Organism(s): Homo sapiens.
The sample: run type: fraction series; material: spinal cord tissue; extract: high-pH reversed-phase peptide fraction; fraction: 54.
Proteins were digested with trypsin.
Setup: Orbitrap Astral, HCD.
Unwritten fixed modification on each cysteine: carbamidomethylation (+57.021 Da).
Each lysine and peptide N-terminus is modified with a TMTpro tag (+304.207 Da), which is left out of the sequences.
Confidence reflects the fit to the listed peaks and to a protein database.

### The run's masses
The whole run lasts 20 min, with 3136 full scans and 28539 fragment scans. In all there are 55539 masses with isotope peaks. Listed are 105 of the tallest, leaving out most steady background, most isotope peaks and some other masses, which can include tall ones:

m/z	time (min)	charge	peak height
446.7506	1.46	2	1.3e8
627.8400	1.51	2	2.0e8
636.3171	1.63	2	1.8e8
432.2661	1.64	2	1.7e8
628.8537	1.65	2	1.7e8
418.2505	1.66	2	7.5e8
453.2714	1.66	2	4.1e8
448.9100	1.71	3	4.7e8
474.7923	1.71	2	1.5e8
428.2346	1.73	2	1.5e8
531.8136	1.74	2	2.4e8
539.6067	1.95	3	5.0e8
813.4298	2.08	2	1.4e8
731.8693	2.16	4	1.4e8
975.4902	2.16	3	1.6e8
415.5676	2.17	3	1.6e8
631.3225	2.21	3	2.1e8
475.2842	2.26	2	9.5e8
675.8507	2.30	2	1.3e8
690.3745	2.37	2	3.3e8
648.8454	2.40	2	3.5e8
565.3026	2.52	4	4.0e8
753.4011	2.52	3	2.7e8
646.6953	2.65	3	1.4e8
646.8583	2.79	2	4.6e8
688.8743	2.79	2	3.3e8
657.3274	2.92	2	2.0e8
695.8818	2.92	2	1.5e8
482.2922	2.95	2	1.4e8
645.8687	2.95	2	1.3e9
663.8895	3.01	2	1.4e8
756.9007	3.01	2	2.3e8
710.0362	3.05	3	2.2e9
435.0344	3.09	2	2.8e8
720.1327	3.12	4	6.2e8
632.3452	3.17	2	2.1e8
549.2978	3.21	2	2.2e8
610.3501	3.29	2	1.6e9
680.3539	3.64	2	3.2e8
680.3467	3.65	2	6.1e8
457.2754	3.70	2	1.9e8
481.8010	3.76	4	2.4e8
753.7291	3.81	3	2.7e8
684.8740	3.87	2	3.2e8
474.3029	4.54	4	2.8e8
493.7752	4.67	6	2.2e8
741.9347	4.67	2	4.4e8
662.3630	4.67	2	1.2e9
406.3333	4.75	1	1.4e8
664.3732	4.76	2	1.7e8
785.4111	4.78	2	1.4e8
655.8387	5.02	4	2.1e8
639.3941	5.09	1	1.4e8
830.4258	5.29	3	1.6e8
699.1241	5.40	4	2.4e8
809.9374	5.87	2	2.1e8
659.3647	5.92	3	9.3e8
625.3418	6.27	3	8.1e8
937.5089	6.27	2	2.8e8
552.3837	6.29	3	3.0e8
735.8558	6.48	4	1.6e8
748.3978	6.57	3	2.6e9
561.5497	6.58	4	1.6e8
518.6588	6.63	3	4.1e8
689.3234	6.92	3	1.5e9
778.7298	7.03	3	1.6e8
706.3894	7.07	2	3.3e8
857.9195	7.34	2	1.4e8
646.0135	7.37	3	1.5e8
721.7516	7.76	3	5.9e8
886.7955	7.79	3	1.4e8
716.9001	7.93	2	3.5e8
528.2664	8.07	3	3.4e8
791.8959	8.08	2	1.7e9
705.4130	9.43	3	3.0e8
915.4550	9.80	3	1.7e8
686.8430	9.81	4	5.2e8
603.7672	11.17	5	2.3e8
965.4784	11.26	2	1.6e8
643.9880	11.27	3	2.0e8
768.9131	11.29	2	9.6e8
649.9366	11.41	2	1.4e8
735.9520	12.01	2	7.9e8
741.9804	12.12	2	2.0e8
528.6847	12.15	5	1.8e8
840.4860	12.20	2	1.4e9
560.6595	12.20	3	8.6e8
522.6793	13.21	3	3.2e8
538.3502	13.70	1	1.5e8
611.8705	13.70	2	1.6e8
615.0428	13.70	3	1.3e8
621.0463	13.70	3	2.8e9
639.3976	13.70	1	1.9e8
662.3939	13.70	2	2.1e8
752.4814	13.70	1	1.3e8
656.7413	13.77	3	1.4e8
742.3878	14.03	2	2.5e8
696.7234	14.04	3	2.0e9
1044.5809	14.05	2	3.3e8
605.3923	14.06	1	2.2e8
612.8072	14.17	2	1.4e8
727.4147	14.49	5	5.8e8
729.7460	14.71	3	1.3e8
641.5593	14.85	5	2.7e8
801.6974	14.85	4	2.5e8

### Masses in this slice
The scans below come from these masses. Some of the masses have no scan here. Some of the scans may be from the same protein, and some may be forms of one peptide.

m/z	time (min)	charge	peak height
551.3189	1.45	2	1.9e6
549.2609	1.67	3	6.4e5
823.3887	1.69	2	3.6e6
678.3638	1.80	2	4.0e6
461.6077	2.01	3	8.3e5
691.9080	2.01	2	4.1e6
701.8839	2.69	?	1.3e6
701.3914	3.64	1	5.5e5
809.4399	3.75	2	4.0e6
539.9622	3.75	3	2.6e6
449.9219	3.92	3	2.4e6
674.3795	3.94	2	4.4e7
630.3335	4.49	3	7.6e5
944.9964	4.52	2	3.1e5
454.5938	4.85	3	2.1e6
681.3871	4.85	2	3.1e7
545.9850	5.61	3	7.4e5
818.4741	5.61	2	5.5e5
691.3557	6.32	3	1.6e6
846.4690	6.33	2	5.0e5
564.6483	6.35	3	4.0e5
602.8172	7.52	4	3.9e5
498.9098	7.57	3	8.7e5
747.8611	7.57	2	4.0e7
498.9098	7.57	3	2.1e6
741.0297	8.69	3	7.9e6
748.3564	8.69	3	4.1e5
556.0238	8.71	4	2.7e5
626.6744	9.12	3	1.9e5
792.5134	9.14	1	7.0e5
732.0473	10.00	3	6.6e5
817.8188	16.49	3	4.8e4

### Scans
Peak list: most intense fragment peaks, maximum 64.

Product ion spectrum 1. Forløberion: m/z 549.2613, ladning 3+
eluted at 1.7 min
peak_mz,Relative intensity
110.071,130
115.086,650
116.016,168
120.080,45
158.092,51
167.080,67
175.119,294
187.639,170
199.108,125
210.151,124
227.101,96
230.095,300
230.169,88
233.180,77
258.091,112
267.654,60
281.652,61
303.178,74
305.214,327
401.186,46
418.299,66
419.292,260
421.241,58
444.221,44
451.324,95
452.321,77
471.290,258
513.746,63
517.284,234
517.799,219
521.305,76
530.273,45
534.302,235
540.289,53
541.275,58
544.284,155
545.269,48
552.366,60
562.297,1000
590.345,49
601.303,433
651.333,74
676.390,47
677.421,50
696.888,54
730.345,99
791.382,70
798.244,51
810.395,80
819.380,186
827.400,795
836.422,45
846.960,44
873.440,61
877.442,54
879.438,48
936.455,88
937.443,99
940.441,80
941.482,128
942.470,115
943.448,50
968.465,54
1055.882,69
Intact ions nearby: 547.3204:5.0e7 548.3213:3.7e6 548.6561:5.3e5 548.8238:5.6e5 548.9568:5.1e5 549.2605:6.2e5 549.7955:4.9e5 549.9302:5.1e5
Assignments: 175.119: y_1 | 303.178: y_2 | 544.284: y_5 | 601.303: y_6 | 730.345: y_7 | 827.400: y_8 | 562.297: b_2 | 819.380: b_4 | 158.092: y_1-NH3 | 534.302: a_2 | 791.382: a_4 | 305.214: tag ion
Rank 1: PCPCPEGPGSQR
Confidence: 99%
Protein: Laminin subunit beta-2 (LAMB2, P55268)

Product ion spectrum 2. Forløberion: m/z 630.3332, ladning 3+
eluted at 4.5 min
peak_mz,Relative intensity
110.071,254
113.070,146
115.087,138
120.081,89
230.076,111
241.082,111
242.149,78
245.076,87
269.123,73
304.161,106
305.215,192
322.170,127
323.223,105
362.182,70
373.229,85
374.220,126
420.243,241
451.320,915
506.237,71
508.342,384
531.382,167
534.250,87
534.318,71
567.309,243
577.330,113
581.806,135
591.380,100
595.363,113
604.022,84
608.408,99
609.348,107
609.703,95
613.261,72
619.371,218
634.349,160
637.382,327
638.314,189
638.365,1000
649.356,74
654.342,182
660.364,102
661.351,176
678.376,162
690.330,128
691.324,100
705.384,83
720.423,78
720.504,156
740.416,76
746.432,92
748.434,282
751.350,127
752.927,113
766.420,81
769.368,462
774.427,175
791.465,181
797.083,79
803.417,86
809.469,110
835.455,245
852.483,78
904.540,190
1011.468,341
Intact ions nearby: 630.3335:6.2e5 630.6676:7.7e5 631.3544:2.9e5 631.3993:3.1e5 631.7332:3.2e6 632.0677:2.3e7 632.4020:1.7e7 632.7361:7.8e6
Assignments: 451.320: y_1 | 508.342: y_2 | 637.382: y_3 | 420.243: b_1 | 567.309: b_2 | 654.342: b_3 | 769.368: b_4 | 1011.468: b_6 | 619.371: y_3-H2O | 374.220: y_4-H2O++ | 120.081: F immonium | 305.215: tag ion
Rank 1: N[Deamidated]FSDNQLQEGK
Confidence: 99%
Protein: Transgelin-2 (TAGLN2, P37802)

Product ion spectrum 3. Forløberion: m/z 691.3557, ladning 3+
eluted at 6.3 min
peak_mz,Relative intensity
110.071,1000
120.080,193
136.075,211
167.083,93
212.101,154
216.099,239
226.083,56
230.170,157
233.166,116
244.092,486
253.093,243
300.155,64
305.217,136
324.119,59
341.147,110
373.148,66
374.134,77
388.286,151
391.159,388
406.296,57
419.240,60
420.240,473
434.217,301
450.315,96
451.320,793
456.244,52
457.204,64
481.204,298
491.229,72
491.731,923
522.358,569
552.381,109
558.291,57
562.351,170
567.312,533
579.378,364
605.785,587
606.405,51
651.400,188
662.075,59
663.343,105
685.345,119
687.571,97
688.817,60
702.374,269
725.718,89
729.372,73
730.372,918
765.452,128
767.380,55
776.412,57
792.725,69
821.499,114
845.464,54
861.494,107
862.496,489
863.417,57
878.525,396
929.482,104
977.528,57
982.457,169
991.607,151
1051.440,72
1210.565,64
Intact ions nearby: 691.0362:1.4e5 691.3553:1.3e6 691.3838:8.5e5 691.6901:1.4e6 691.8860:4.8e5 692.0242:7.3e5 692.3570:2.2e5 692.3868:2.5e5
Assignments: 451.320: y_1 | 522.358: y_2 | 651.400: y_3 | 765.452: y_4 | 862.496: y_5 | 977.528: y_6 | 420.240: b_1 | 567.312: b_2 | 730.372: b_3 | 434.217: b_4++ | 982.457: b_5 | 491.731: b_5++ | 1210.565: b_7 | 605.785: b_7++ | 845.464: y_5-NH3 | 663.343: y_9-NH3++ | 702.374: a_3 | 685.345: p-H2O+++ | 212.101: PN internal | 216.099: NE-CO internal | 226.083: NE-H2O internal | 244.092: NE internal | 253.093: HD internal | 341.147: PNE internal | 481.204: HDLD internal | 110.071: H immonium | 120.080: F immonium | 136.075: Y immonium
Rank 1: DFYHDLDPNEAK
Confidence: 99%
Protein: Heat shock 70 kDa protein 12A (HSPA12A, O43301)

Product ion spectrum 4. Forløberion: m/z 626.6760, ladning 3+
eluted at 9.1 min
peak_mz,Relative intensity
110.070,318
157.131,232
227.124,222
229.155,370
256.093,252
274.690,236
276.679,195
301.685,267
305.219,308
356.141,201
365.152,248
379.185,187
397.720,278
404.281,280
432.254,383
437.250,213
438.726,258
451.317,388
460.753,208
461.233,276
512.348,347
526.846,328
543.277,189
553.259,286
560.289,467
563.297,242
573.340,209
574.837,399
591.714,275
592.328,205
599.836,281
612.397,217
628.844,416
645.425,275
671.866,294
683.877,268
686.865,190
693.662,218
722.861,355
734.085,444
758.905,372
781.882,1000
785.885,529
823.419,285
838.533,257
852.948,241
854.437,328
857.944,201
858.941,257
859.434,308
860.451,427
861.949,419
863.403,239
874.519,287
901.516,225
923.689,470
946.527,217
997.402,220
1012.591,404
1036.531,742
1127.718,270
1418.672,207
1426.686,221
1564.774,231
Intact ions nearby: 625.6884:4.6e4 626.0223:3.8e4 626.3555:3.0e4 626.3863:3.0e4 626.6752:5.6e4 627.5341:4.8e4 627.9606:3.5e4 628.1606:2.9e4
Assignments: none made
Rank 1: unidentified

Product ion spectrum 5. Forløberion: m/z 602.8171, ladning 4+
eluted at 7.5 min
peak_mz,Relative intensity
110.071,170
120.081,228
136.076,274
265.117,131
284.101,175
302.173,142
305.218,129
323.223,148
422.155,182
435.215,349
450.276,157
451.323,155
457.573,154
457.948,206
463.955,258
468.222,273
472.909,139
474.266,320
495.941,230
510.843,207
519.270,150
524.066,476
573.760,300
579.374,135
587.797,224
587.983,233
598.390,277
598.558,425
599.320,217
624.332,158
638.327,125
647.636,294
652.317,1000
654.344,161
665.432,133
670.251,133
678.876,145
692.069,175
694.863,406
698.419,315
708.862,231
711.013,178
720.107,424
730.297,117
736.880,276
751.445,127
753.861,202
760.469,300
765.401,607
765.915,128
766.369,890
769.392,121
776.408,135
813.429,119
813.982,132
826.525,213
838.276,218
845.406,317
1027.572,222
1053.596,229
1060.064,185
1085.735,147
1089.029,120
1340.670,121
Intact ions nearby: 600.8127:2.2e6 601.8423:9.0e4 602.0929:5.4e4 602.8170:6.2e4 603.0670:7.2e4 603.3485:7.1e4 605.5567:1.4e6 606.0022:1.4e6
Assignments: 474.266: y_4 | 766.369: y_6 | 519.270: b_6++ | 587.797: b_7++ | 652.317: b_8++ | 435.215: b_8+++ | 708.862: b_9++ | 472.909: b_9+++ | 765.401: b_10++ | 813.429: b_11-NH3++ | 598.558: p-NH3++++ | 422.155: YEE internal | 110.071: H immonium | 120.081: F immonium | 136.076: Y immonium
Rank 1: NAEFDRHELLIYEEVAR
Confidence: 90%
Protein: MAGUK p55 subfamily member 2 (MPP2, Q14168)

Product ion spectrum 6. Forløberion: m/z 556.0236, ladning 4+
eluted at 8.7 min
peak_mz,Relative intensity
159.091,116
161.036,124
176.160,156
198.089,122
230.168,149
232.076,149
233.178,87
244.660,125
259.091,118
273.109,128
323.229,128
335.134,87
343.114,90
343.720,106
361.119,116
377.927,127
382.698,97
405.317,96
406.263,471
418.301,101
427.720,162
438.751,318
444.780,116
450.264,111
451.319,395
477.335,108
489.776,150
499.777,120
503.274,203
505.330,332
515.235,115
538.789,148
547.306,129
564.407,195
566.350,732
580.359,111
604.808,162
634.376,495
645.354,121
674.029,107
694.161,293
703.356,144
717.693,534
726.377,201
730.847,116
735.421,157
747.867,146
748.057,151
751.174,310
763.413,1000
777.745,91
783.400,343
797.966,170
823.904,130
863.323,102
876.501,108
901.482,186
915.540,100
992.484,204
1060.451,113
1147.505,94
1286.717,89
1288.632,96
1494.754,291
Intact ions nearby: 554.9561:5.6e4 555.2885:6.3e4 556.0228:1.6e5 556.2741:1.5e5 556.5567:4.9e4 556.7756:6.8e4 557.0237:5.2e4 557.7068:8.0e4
Assignments: 451.319: y_1 | 566.350: y_2 | 726.377: y_3 | 783.400: y_4 | 427.720: y_5++ | 406.263: b_1 | 505.330: b_2 | 634.376: b_3 | 763.413: b_4 | 876.501: b_5 | 477.335: a_2 | 735.421: a_4 | 361.119: EAC internal
Rank 1: TVEEIEACMAGCDK
Confidence: 99%
Protein: Xaa-Pro dipeptidase (PEPD, P12955)

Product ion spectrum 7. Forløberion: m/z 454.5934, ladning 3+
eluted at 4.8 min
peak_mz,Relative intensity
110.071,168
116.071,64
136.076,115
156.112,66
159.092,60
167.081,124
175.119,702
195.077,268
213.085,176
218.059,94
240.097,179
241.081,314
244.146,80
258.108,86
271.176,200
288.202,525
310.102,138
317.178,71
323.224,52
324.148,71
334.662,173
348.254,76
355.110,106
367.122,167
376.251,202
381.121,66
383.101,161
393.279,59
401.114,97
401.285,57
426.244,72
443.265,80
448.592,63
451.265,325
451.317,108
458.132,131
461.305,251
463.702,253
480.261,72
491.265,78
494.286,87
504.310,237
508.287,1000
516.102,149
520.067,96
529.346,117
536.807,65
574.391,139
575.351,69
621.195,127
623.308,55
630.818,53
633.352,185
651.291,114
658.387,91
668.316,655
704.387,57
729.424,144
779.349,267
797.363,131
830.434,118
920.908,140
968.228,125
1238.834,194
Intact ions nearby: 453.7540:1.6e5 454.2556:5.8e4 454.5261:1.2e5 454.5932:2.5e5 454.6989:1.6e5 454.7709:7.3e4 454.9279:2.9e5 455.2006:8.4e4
Assignments: 175.119: y_1 | 288.202: y_2 | 401.285: y_3 | 529.346: y_4 | 658.387: y_5 | 729.424: y_6 | 376.251: b_1 | 504.310: b_2 | 633.352: b_3 | 704.387: b_4 | 271.176: y_2-NH3 | 348.254: a_1 | 448.592: p-H2O+++
Rank 1: AQEAEQLLR
Confidence: 99%
Protein: Laminin subunit beta-2 (LAMB2, P55268)

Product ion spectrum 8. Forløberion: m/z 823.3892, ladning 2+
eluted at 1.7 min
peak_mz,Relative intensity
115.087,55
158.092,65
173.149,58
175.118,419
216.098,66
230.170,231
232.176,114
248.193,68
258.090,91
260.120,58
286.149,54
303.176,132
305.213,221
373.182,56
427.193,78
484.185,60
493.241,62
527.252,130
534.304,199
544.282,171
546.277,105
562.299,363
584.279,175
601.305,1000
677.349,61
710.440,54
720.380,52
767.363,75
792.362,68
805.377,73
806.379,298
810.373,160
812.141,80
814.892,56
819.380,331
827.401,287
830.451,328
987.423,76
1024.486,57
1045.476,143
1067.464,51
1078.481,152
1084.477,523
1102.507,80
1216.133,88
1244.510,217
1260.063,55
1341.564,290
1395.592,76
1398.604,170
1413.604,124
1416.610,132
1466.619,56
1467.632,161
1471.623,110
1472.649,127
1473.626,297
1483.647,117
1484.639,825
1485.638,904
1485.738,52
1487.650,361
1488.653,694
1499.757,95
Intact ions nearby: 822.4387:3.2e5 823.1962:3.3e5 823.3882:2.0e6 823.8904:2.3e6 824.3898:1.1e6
Same neutral mass as scan 1, at another charge and at about the same time. The peaks in common include that scan's b_2, b_4, y_1, y_2, y_5, y_6 and y_8.
Assignments: 175.118: y_1 | 303.176: y_2 | 544.282: y_5 | 601.305: y_6 | 827.401: y_8 | 987.423: y_9 | 1084.477: y_10 | 1244.510: y_11 | 562.299: b_2 | 819.380: b_4 | 1045.476: b_6 | 1102.507: b_7 | 158.092: y_1-NH3 | 286.149: y_2-NH3 | 373.182: y_3-NH3 | 527.252: y_5-NH3 | 584.279: y_6-NH3 | 810.373: y_8-NH3 | 1067.464: y_10-NH3 | 534.304: a_2 | 484.185: PCPE internal | 305.213: tag ion
Rank 1: PCPCPEGPGSQR
Confidence: 99%
Protein: Laminin subunit beta-2 (LAMB2, P55268)

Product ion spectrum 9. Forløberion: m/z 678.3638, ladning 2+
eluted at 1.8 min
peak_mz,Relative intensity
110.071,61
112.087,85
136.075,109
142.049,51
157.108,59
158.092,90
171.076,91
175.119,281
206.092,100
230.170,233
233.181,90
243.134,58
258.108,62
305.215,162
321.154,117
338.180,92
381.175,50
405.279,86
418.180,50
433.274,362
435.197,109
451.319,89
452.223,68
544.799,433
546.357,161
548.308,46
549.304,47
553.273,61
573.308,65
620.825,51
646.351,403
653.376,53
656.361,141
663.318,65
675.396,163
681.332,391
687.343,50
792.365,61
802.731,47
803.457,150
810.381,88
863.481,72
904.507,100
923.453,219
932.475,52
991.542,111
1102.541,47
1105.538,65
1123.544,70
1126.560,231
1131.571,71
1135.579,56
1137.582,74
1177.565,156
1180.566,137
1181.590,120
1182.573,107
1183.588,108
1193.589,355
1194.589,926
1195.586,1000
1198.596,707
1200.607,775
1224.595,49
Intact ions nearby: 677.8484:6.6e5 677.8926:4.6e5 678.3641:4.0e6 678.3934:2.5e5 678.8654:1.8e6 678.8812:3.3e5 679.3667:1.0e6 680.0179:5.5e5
Assignments: 175.119: y_1 | 338.180: y_2 | 452.223: y_3 | 553.273: y_4 | 681.332: y_5 | 810.381: y_6 | 923.453: y_7 | 433.274: b_1 | 546.357: b_2 | 675.396: b_3 | 803.457: b_4 | 904.507: b_5 | 157.108: y_1-H2O | 158.092: y_1-NH3 | 321.154: y_2-NH3 | 435.197: y_3-NH3 | 663.318: y_5-H2O | 792.365: y_6-H2O | 405.279: a_1 | 112.087: R-NH3 immonium | 136.075: Y immonium | 305.215: tag ion
Rank 1: QLEQTNYR
Confidence: 99%
Protein: Myeloid differentiation primary response protein MyD88 (MYD88, Q99836)

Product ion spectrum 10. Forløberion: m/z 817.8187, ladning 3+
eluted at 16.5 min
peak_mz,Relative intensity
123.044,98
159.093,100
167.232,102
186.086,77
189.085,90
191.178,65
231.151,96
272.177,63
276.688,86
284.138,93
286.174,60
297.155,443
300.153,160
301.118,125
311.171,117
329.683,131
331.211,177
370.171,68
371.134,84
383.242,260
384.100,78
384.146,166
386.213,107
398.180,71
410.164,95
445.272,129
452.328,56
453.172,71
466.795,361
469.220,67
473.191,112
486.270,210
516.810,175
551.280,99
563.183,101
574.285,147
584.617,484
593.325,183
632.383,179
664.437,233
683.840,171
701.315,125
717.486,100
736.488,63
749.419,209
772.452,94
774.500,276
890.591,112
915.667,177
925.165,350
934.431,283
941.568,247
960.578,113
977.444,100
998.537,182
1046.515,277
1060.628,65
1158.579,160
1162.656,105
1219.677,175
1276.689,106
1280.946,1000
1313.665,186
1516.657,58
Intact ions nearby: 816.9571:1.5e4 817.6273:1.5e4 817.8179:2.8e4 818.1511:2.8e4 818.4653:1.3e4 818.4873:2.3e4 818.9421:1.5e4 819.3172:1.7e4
Assignments: 664.437: y_4 | 890.591: y_6 | 717.486: b_4 | 774.500: b_5 | 960.578: b_6 | 1162.656: b_8 | 1219.677: b_9 | 1276.689: b_10 | 159.093: W immonium
Rank 1: VSLLGWSDGGITALIAAAK
Confidence: 90%
Protein: Serine hydrolase BPHL (BPHL, Q86WA6)

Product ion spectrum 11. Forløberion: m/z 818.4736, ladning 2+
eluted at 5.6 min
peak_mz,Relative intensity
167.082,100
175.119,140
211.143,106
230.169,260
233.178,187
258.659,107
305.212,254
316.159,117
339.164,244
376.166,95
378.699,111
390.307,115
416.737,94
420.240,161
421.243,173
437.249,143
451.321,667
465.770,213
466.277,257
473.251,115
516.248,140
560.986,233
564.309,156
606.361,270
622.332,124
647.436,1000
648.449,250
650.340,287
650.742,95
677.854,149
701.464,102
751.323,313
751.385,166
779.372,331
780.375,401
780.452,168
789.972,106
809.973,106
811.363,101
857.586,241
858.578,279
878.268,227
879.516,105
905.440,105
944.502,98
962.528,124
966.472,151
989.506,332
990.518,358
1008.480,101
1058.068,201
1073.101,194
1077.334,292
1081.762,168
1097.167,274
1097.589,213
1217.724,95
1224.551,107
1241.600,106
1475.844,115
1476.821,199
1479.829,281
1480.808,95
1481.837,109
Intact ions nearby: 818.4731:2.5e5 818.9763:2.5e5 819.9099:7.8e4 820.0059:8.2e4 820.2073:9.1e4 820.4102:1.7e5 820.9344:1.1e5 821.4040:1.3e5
Assignments: 451.321: y_1 | 647.436: y_3 | 857.586: y_5 | 420.240: b_1 | 650.340: b_3 | 779.372: b_4 | 989.506: b_6 | 622.332: a_3 | 809.973: p-NH3++ | 305.212: tag ion | 990.518: b_6 isotope
Rank 1: DTEEPLPVK
Confidence: 95%
Protein: Protein SON (SON, P18583)

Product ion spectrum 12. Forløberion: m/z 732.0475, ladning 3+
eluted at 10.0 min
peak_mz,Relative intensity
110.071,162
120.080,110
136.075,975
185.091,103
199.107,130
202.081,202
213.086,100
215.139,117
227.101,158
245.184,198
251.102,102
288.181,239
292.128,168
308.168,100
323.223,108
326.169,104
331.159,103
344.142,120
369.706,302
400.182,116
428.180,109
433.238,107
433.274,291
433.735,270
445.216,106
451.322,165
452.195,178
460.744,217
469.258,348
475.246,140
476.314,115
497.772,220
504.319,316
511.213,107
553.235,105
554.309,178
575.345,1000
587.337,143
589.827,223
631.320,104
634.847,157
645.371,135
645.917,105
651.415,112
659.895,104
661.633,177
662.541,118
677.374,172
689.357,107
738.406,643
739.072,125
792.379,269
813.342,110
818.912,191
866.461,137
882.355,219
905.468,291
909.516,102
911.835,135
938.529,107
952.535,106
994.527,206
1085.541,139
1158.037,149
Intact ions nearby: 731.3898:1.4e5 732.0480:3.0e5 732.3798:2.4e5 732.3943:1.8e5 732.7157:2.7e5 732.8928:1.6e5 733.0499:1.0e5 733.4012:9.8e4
Assignments: 245.184: y_2 | 433.274: b_1 | 575.345: b_3 | 738.406: b_4 | 866.461: b_5 | 994.527: b_7 | 476.314: a_2 | 136.075: Y immonium
Rank 1: QAAYQAGLASPENSEQLI
Confidence: 90%
Protein: Heat shock 70 kDa protein 12A (HSPA12A, O43301)

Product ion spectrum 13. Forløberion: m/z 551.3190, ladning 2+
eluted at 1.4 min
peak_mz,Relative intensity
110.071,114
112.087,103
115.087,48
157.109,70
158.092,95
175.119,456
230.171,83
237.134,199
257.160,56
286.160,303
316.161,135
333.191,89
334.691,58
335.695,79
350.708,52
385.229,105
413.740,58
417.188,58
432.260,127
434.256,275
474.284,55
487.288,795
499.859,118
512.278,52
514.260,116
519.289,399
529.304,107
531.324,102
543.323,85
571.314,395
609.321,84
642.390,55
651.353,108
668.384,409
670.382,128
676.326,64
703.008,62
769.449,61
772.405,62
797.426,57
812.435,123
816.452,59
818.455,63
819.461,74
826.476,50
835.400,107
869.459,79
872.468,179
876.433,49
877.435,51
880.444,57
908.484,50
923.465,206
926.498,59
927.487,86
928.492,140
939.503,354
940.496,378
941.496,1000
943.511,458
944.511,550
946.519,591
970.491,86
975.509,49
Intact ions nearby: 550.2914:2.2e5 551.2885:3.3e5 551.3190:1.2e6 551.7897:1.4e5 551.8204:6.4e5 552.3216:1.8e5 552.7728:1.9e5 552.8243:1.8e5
Assignments: 175.119: y_1 | 333.191: y_3 | 432.260: y_4 | 531.324: y_5 | 668.384: y_6 | 334.691: y_6++ | 434.256: b_1 | 571.314: b_2 | 670.382: b_3 | 769.449: b_4 | 385.229: b_4++ | 826.476: b_5 | 413.740: b_5++ | 157.109: y_1-H2O | 158.092: y_1-NH3 | 316.161: y_3-NH3 | 257.160: y_5-H2O++ | 651.353: y_6-NH3 | 543.323: a_2 | 642.390: a_3 | 110.071: H immonium | 112.087: R-NH3 immonium
Rank 1: EHVVGTR
Confidence: 99%
Protein: Laminin subunit beta-2 (LAMB2, P55268)

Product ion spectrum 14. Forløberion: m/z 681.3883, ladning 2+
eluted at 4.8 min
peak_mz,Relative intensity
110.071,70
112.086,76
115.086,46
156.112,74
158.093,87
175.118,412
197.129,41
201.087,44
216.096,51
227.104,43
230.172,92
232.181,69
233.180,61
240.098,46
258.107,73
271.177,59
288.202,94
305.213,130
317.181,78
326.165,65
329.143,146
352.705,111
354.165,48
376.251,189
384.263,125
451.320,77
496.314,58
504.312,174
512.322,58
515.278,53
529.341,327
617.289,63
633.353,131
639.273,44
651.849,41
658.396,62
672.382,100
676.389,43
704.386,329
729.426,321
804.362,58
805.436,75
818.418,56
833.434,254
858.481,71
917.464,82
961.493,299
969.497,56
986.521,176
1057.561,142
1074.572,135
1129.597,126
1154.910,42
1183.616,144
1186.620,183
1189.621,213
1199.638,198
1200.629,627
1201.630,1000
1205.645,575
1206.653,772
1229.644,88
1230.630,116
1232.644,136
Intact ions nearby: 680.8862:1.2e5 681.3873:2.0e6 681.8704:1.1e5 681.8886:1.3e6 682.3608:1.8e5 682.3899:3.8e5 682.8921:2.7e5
Same neutral mass as scan 7, at another charge and at about the same time. Shared peaks include that scan's b_2, b_3, b_4, y_1, y_2, y_4, y_5 and y_6.
Assignments: 175.118: y_1 | 288.202: y_2 | 529.341: y_4 | 658.396: y_5 | 729.426: y_6 | 858.481: y_7 | 986.521: y_8 | 376.251: b_1 | 504.312: b_2 | 633.353: b_3 | 704.386: b_4 | 833.434: b_5 | 961.493: b_6 | 1074.572: b_7 | 158.093: y_1-NH3 | 271.177: y_2-NH3 | 384.263: y_3-NH3 | 512.322: y_4-NH3 | 969.497: y_8-NH3 | 1057.561: b_7-NH3 | 805.436: a_5 | 672.382: p-H2O++ | 329.143: QEA internal | 112.086: R-NH3 immonium | 305.213: tag ion
Rank 1: AQEAEQLLR
Confidence: 99%
Protein: Laminin subunit beta-2 (LAMB2, P55268)

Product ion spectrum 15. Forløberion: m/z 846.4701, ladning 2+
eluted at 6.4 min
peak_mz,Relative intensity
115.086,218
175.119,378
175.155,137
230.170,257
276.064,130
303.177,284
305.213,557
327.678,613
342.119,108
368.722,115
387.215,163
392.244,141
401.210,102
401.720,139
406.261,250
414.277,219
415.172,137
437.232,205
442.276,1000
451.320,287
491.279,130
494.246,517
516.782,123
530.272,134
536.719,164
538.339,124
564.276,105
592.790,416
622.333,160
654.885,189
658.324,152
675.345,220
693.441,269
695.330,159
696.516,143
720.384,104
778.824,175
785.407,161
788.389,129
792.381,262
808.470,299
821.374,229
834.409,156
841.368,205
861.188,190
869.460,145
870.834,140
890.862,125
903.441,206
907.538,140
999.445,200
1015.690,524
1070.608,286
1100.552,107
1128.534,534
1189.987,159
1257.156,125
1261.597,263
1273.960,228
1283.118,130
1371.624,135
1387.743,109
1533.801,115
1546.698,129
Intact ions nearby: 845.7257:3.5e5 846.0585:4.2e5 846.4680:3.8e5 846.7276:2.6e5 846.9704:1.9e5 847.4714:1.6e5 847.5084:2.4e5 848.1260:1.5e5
Assignments: 451.320: y_1 | 693.441: y_3 | 808.470: y_4 | 907.538: y_5 | 1070.608: y_6 | 406.261: b_1 | 622.333: b_3 | 1128.534: b_7 | 305.213: tag ion
Rank 1: TTDYVDEIK
Confidence: 99%
Protein: Synaptic vesicle membrane protein VAT-1 homolog (VAT1, Q99536)

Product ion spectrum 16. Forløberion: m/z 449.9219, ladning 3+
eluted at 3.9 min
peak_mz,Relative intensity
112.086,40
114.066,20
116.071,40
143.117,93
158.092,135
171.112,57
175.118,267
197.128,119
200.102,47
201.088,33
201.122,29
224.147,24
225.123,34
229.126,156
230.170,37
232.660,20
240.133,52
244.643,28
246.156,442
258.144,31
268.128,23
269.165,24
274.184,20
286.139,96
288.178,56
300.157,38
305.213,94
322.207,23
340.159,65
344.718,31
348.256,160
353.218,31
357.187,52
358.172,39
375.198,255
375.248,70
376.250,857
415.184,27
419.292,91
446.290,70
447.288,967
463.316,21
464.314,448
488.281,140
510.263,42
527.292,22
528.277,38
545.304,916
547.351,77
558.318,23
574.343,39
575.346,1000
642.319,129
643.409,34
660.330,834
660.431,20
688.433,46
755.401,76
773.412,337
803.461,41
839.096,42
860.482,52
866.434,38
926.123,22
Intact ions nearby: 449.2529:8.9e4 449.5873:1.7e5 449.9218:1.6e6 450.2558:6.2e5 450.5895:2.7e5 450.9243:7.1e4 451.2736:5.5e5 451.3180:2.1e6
Assignments: 175.118: y_1 | 246.156: y_2 | 375.198: y_3 | 488.281: y_4 | 244.643: y_4++ | 545.304: y_5 | 660.330: y_6 | 773.412: y_7 | 376.250: b_1 | 447.288: b_2 | 575.346: b_3 | 688.433: b_4 | 803.461: b_5 | 860.482: b_6 | 158.092: y_1-NH3 | 229.126: y_2-NH3 | 357.187: y_3-H2O | 358.172: y_3-NH3 | 527.292: y_5-H2O | 528.277: y_5-NH3 | 642.319: y_6-H2O | 755.401: y_7-H2O | 558.318: b_3-NH3 | 348.256: a_1 | 419.292: a_2 | 547.351: a_3 | 660.431: a_4 | 143.117: GL-CO internal | 171.112: GL internal | 200.102: AQ internal | 201.088: EA internal | 286.139: LDG internal | 300.157: GLE internal | 415.184: DGLE internal | 112.086: R-NH3 immonium | 305.213: tag ion
Rank 1: AAQLDGLEAR
Confidence: 99%
Protein: Laminin subunit beta-2 (LAMB2, P55268)

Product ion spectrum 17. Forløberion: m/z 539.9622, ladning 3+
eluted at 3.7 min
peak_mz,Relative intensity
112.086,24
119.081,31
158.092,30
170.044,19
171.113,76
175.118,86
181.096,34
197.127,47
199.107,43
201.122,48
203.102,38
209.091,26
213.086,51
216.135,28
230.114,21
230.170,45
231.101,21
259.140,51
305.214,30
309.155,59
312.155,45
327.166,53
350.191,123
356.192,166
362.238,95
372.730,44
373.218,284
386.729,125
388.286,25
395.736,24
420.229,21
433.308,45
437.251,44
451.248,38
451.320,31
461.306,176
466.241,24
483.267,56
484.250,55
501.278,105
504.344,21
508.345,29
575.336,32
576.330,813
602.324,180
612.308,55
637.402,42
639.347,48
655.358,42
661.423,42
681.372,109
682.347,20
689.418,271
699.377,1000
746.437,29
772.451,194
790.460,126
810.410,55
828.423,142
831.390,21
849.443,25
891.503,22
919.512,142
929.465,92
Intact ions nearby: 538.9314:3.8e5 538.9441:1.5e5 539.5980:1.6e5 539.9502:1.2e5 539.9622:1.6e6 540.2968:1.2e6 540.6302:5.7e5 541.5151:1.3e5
Assignments: 175.118: y_1 | 373.218: y_3 | 501.278: y_4 | 602.324: y_5 | 699.377: y_6 | 350.191: y_6++ | 828.423: y_7 | 929.465: y_8 | 362.238: b_1 | 461.306: b_2 | 576.330: b_3 | 689.418: b_4 | 790.460: b_5 | 919.512: b_6 | 158.092: y_1-NH3 | 259.140: y_2-NH3 | 356.192: y_3-NH3 | 483.267: y_4-H2O | 484.250: y_4-NH3 | 681.372: y_6-H2O | 682.347: y_6-NH3 | 810.410: y_7-H2O | 772.451: b_5-H2O | 433.308: a_2 | 661.423: a_4 | 891.503: a_6 | 171.113: PT-CO internal | 181.096: PT-H2O internal | 199.107: PT internal | 230.114: TQ internal | 309.155: PTQ-H2O internal | 327.166: PTQ internal | 112.086: R-NH3 immonium | 305.214: tag ion
Rank 1: GVDLTEPTQPTR
Confidence: 99%
Protein: Ras-related protein Rab-5A (RAB5A, P20339)

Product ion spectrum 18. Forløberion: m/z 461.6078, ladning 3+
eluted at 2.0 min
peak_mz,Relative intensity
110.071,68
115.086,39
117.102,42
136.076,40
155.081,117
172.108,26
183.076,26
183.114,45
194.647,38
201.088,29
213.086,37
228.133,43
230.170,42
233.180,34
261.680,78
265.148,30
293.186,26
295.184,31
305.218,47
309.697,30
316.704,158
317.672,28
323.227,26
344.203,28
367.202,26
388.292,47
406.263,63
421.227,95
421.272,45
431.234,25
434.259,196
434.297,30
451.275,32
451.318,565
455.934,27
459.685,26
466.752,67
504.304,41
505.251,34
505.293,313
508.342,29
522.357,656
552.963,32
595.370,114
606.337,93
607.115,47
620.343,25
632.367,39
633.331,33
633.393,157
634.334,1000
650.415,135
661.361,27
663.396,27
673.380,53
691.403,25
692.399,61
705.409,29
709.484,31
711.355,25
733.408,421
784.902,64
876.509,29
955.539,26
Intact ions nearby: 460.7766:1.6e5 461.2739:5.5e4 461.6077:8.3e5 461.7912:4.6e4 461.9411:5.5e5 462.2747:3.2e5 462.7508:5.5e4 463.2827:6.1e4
Assignments: 451.318: y_1 | 522.357: y_2 | 261.680: y_2++ | 650.415: y_3 | 434.259: b_1 | 505.293: b_2 | 634.334: b_3 | 733.408: b_4 | 434.297: y_1-NH3 | 633.393: y_3-NH3 | 406.263: a_1 | 606.337: a_3 | 705.409: a_4 | 455.934: p-NH3+++ | 183.076: AE-H2O internal | 201.088: AE internal | 228.133: VQ internal
Rank 1: EAEVQAK
Confidence: 99%
Protein: Adapter SH3BGRL (SH3BGRL, O75368)

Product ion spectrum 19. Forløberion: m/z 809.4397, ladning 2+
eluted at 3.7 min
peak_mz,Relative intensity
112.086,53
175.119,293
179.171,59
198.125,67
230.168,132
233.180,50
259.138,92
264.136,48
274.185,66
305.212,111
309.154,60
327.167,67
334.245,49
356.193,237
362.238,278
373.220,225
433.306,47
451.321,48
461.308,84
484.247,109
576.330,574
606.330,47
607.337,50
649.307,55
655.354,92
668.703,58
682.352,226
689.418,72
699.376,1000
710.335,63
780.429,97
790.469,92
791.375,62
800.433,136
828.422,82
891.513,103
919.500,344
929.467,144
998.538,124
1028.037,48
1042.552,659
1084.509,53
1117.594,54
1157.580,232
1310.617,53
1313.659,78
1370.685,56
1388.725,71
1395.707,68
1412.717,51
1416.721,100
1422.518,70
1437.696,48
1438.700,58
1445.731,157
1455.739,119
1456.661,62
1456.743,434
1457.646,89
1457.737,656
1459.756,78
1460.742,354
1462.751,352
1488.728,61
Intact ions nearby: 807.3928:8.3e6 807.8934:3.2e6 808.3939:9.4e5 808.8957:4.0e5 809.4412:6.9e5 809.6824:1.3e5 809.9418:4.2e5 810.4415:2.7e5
The same neutral mass as scan 17, at another charge and at about the same time. Recurring here: that scan's b_4, b_5, b_6, y_1, y_3, y_6, y_7 and y_8.
Assignments: 175.119: y_1 | 373.220: y_3 | 699.376: y_6 | 828.422: y_7 | 929.467: y_8 | 1042.552: y_9 | 1157.580: y_10 | 362.238: b_1 | 461.308: b_2 | 576.330: b_3 | 689.418: b_4 | 790.469: b_5 | 919.500: b_6 | 1117.594: b_8 | 259.138: y_2-NH3 | 356.193: y_3-NH3 | 484.247: y_4-NH3 | 682.352: y_6-NH3 | 998.538: b_7-H2O | 334.245: a_1 | 433.306: a_2 | 891.513: a_6 | 800.433: p-H2O++ | 309.154: PTQ-H2O internal | 327.167: PTQ internal | 112.086: R-NH3 immonium | 305.212: tag ion
Rank 1: GVDLTEPTQPTR
Confidence: 99%
Protein: Ras-related protein Rab-5A (RAB5A, P20339)

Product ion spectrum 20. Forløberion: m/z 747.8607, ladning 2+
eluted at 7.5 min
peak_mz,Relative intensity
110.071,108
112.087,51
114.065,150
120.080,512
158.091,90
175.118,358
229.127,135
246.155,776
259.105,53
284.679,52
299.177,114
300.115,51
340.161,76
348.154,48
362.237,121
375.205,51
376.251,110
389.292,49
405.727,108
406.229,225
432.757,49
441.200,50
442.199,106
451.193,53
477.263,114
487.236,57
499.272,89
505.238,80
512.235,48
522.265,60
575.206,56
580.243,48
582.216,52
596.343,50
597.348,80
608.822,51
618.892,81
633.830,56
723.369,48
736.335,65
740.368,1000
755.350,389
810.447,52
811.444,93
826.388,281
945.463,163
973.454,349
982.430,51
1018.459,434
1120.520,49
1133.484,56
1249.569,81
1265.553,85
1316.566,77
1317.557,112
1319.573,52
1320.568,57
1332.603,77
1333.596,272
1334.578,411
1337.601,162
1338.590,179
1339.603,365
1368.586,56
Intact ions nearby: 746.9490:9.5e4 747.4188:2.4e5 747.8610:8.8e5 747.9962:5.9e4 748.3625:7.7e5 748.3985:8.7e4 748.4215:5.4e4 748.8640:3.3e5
Assignments: 175.118: y_1 | 246.155: y_2 | 522.265: y_4 | 740.368: y_6 | 1018.459: y_8 | 1133.484: y_9 | 362.237: b_1 | 477.263: b_2 | 755.350: b_4 | 826.388: b_5 | 973.454: b_6 | 1120.520: b_7 | 1249.569: b_8 | 158.091: y_1-NH3 | 229.127: y_2-NH3 | 505.238: y_4-NH3 | 945.463: a_6 | 348.154: FEA internal | 112.087: R-NH3 immonium | 120.080: F immonium
Rank 1: GDYDAFFEAR
Confidence: 99%
Protein: Adapter SH3BGRL (SH3BGRL, O75368)

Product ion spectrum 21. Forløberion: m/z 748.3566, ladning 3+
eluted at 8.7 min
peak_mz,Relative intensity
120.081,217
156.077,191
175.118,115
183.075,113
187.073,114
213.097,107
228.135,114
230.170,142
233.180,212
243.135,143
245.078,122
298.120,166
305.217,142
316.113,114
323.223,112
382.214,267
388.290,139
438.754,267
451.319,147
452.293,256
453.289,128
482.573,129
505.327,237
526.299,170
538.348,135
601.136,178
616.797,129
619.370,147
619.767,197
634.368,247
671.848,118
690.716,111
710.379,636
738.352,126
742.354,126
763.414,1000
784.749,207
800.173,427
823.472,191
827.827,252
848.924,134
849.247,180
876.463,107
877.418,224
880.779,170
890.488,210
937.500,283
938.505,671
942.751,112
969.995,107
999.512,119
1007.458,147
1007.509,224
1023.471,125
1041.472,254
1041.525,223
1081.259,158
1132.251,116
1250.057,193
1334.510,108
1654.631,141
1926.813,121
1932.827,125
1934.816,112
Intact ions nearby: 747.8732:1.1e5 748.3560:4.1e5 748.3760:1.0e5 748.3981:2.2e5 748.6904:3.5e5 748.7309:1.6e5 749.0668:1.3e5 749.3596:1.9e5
Assignments: 451.319: y_1 | 1007.458: y_6 | 619.767: y_8++ | 505.327: b_2 | 634.368: b_3 | 763.414: b_4 | 742.354: p-H2O+++
Rank 1: TVEEIEACMAGCDK with a sodium ion in place of a proton (+21.982 Da); the site is not settled
Confidence: 40%
Other possibilities: something else - 60%
Protein: Xaa-Pro dipeptidase (PEPD, P12955), if the peptide is right

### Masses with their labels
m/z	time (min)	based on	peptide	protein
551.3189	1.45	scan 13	EHVVGTR	LAMB2
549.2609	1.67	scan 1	PCPCPEGPGSQR	LAMB2
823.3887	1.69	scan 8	PCPCPEGPGSQR	LAMB2
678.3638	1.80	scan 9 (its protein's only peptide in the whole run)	QLEQTNYR	MYD88 (rests on one peptide)
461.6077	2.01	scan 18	EAEVQAK	SH3BGRL
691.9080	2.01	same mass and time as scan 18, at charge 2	EAEVQAK	SH3BGRL
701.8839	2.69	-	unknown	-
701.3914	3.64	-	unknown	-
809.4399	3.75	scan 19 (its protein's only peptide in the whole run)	GVDLTEPTQPTR	RAB5A (rests on one peptide)
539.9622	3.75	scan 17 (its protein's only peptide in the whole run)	GVDLTEPTQPTR	RAB5A (rests on one peptide)
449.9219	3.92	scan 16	AAQLDGLEAR	LAMB2
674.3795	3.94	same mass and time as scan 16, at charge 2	AAQLDGLEAR	LAMB2
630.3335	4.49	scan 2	N[Deamidated]FSDNQLQEGK	TAGLN2
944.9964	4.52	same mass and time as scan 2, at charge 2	N[Deamidated]FSDNQLQEGK	TAGLN2
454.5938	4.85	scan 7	AQEAEQLLR	LAMB2
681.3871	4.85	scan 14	AQEAEQLLR	LAMB2
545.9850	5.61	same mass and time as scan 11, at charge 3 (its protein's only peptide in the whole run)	DTEEPLPVK	SON (rests on one peptide)
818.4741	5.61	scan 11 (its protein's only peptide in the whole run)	DTEEPLPVK	SON (rests on one peptide)
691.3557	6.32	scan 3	DFYHDLDPNEAK	HSPA12A
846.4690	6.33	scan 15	TTDYVDEIK	VAT1
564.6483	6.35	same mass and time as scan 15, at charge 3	TTDYVDEIK	VAT1
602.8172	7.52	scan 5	NAEFDRHELLIYEEVAR	MPP2
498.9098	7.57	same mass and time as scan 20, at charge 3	GDYDAFFEAR	SH3BGRL
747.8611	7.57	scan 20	GDYDAFFEAR	SH3BGRL
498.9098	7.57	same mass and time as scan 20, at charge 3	GDYDAFFEAR	SH3BGRL
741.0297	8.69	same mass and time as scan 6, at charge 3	TVEEIEACMAGCDK	PEPD
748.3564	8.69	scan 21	TVEEIEACMAGCDK + a sodium ion in place of a proton (+21.982 Da) (site open) (only a guess)	PEPD, if the peptide is right
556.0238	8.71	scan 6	TVEEIEACMAGCDK	PEPD
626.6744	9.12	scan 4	unknown	-
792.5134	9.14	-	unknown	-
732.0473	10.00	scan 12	QAAYQAGLASPENSEQLI	HSPA12A
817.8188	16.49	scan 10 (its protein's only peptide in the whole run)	VSLLGWSDGGITALIAAAK	BPHL (rests on one peptide)

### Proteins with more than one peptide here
- Scans 1, 7, 8, 13, 14 and 16: 4 peptides of Laminin subunit beta-2 (LAMB2, P55268). These scans cover residues 442-448, 926-937, 1695-1703 and 1770-1779 of its 1798 residues.
- Scans 3 and 12: 2 peptides of Heat shock 70 kDa protein 12A (HSPA12A, O43301). These scans cover residues 120-131 and 217-234 of its 675 residues.
- Scans 18 and 20: 2 peptides of Adapter SH3BGRL (SH3BGRL, O75368). These scans cover residues 77-86 and 105-111 of its 114 residues.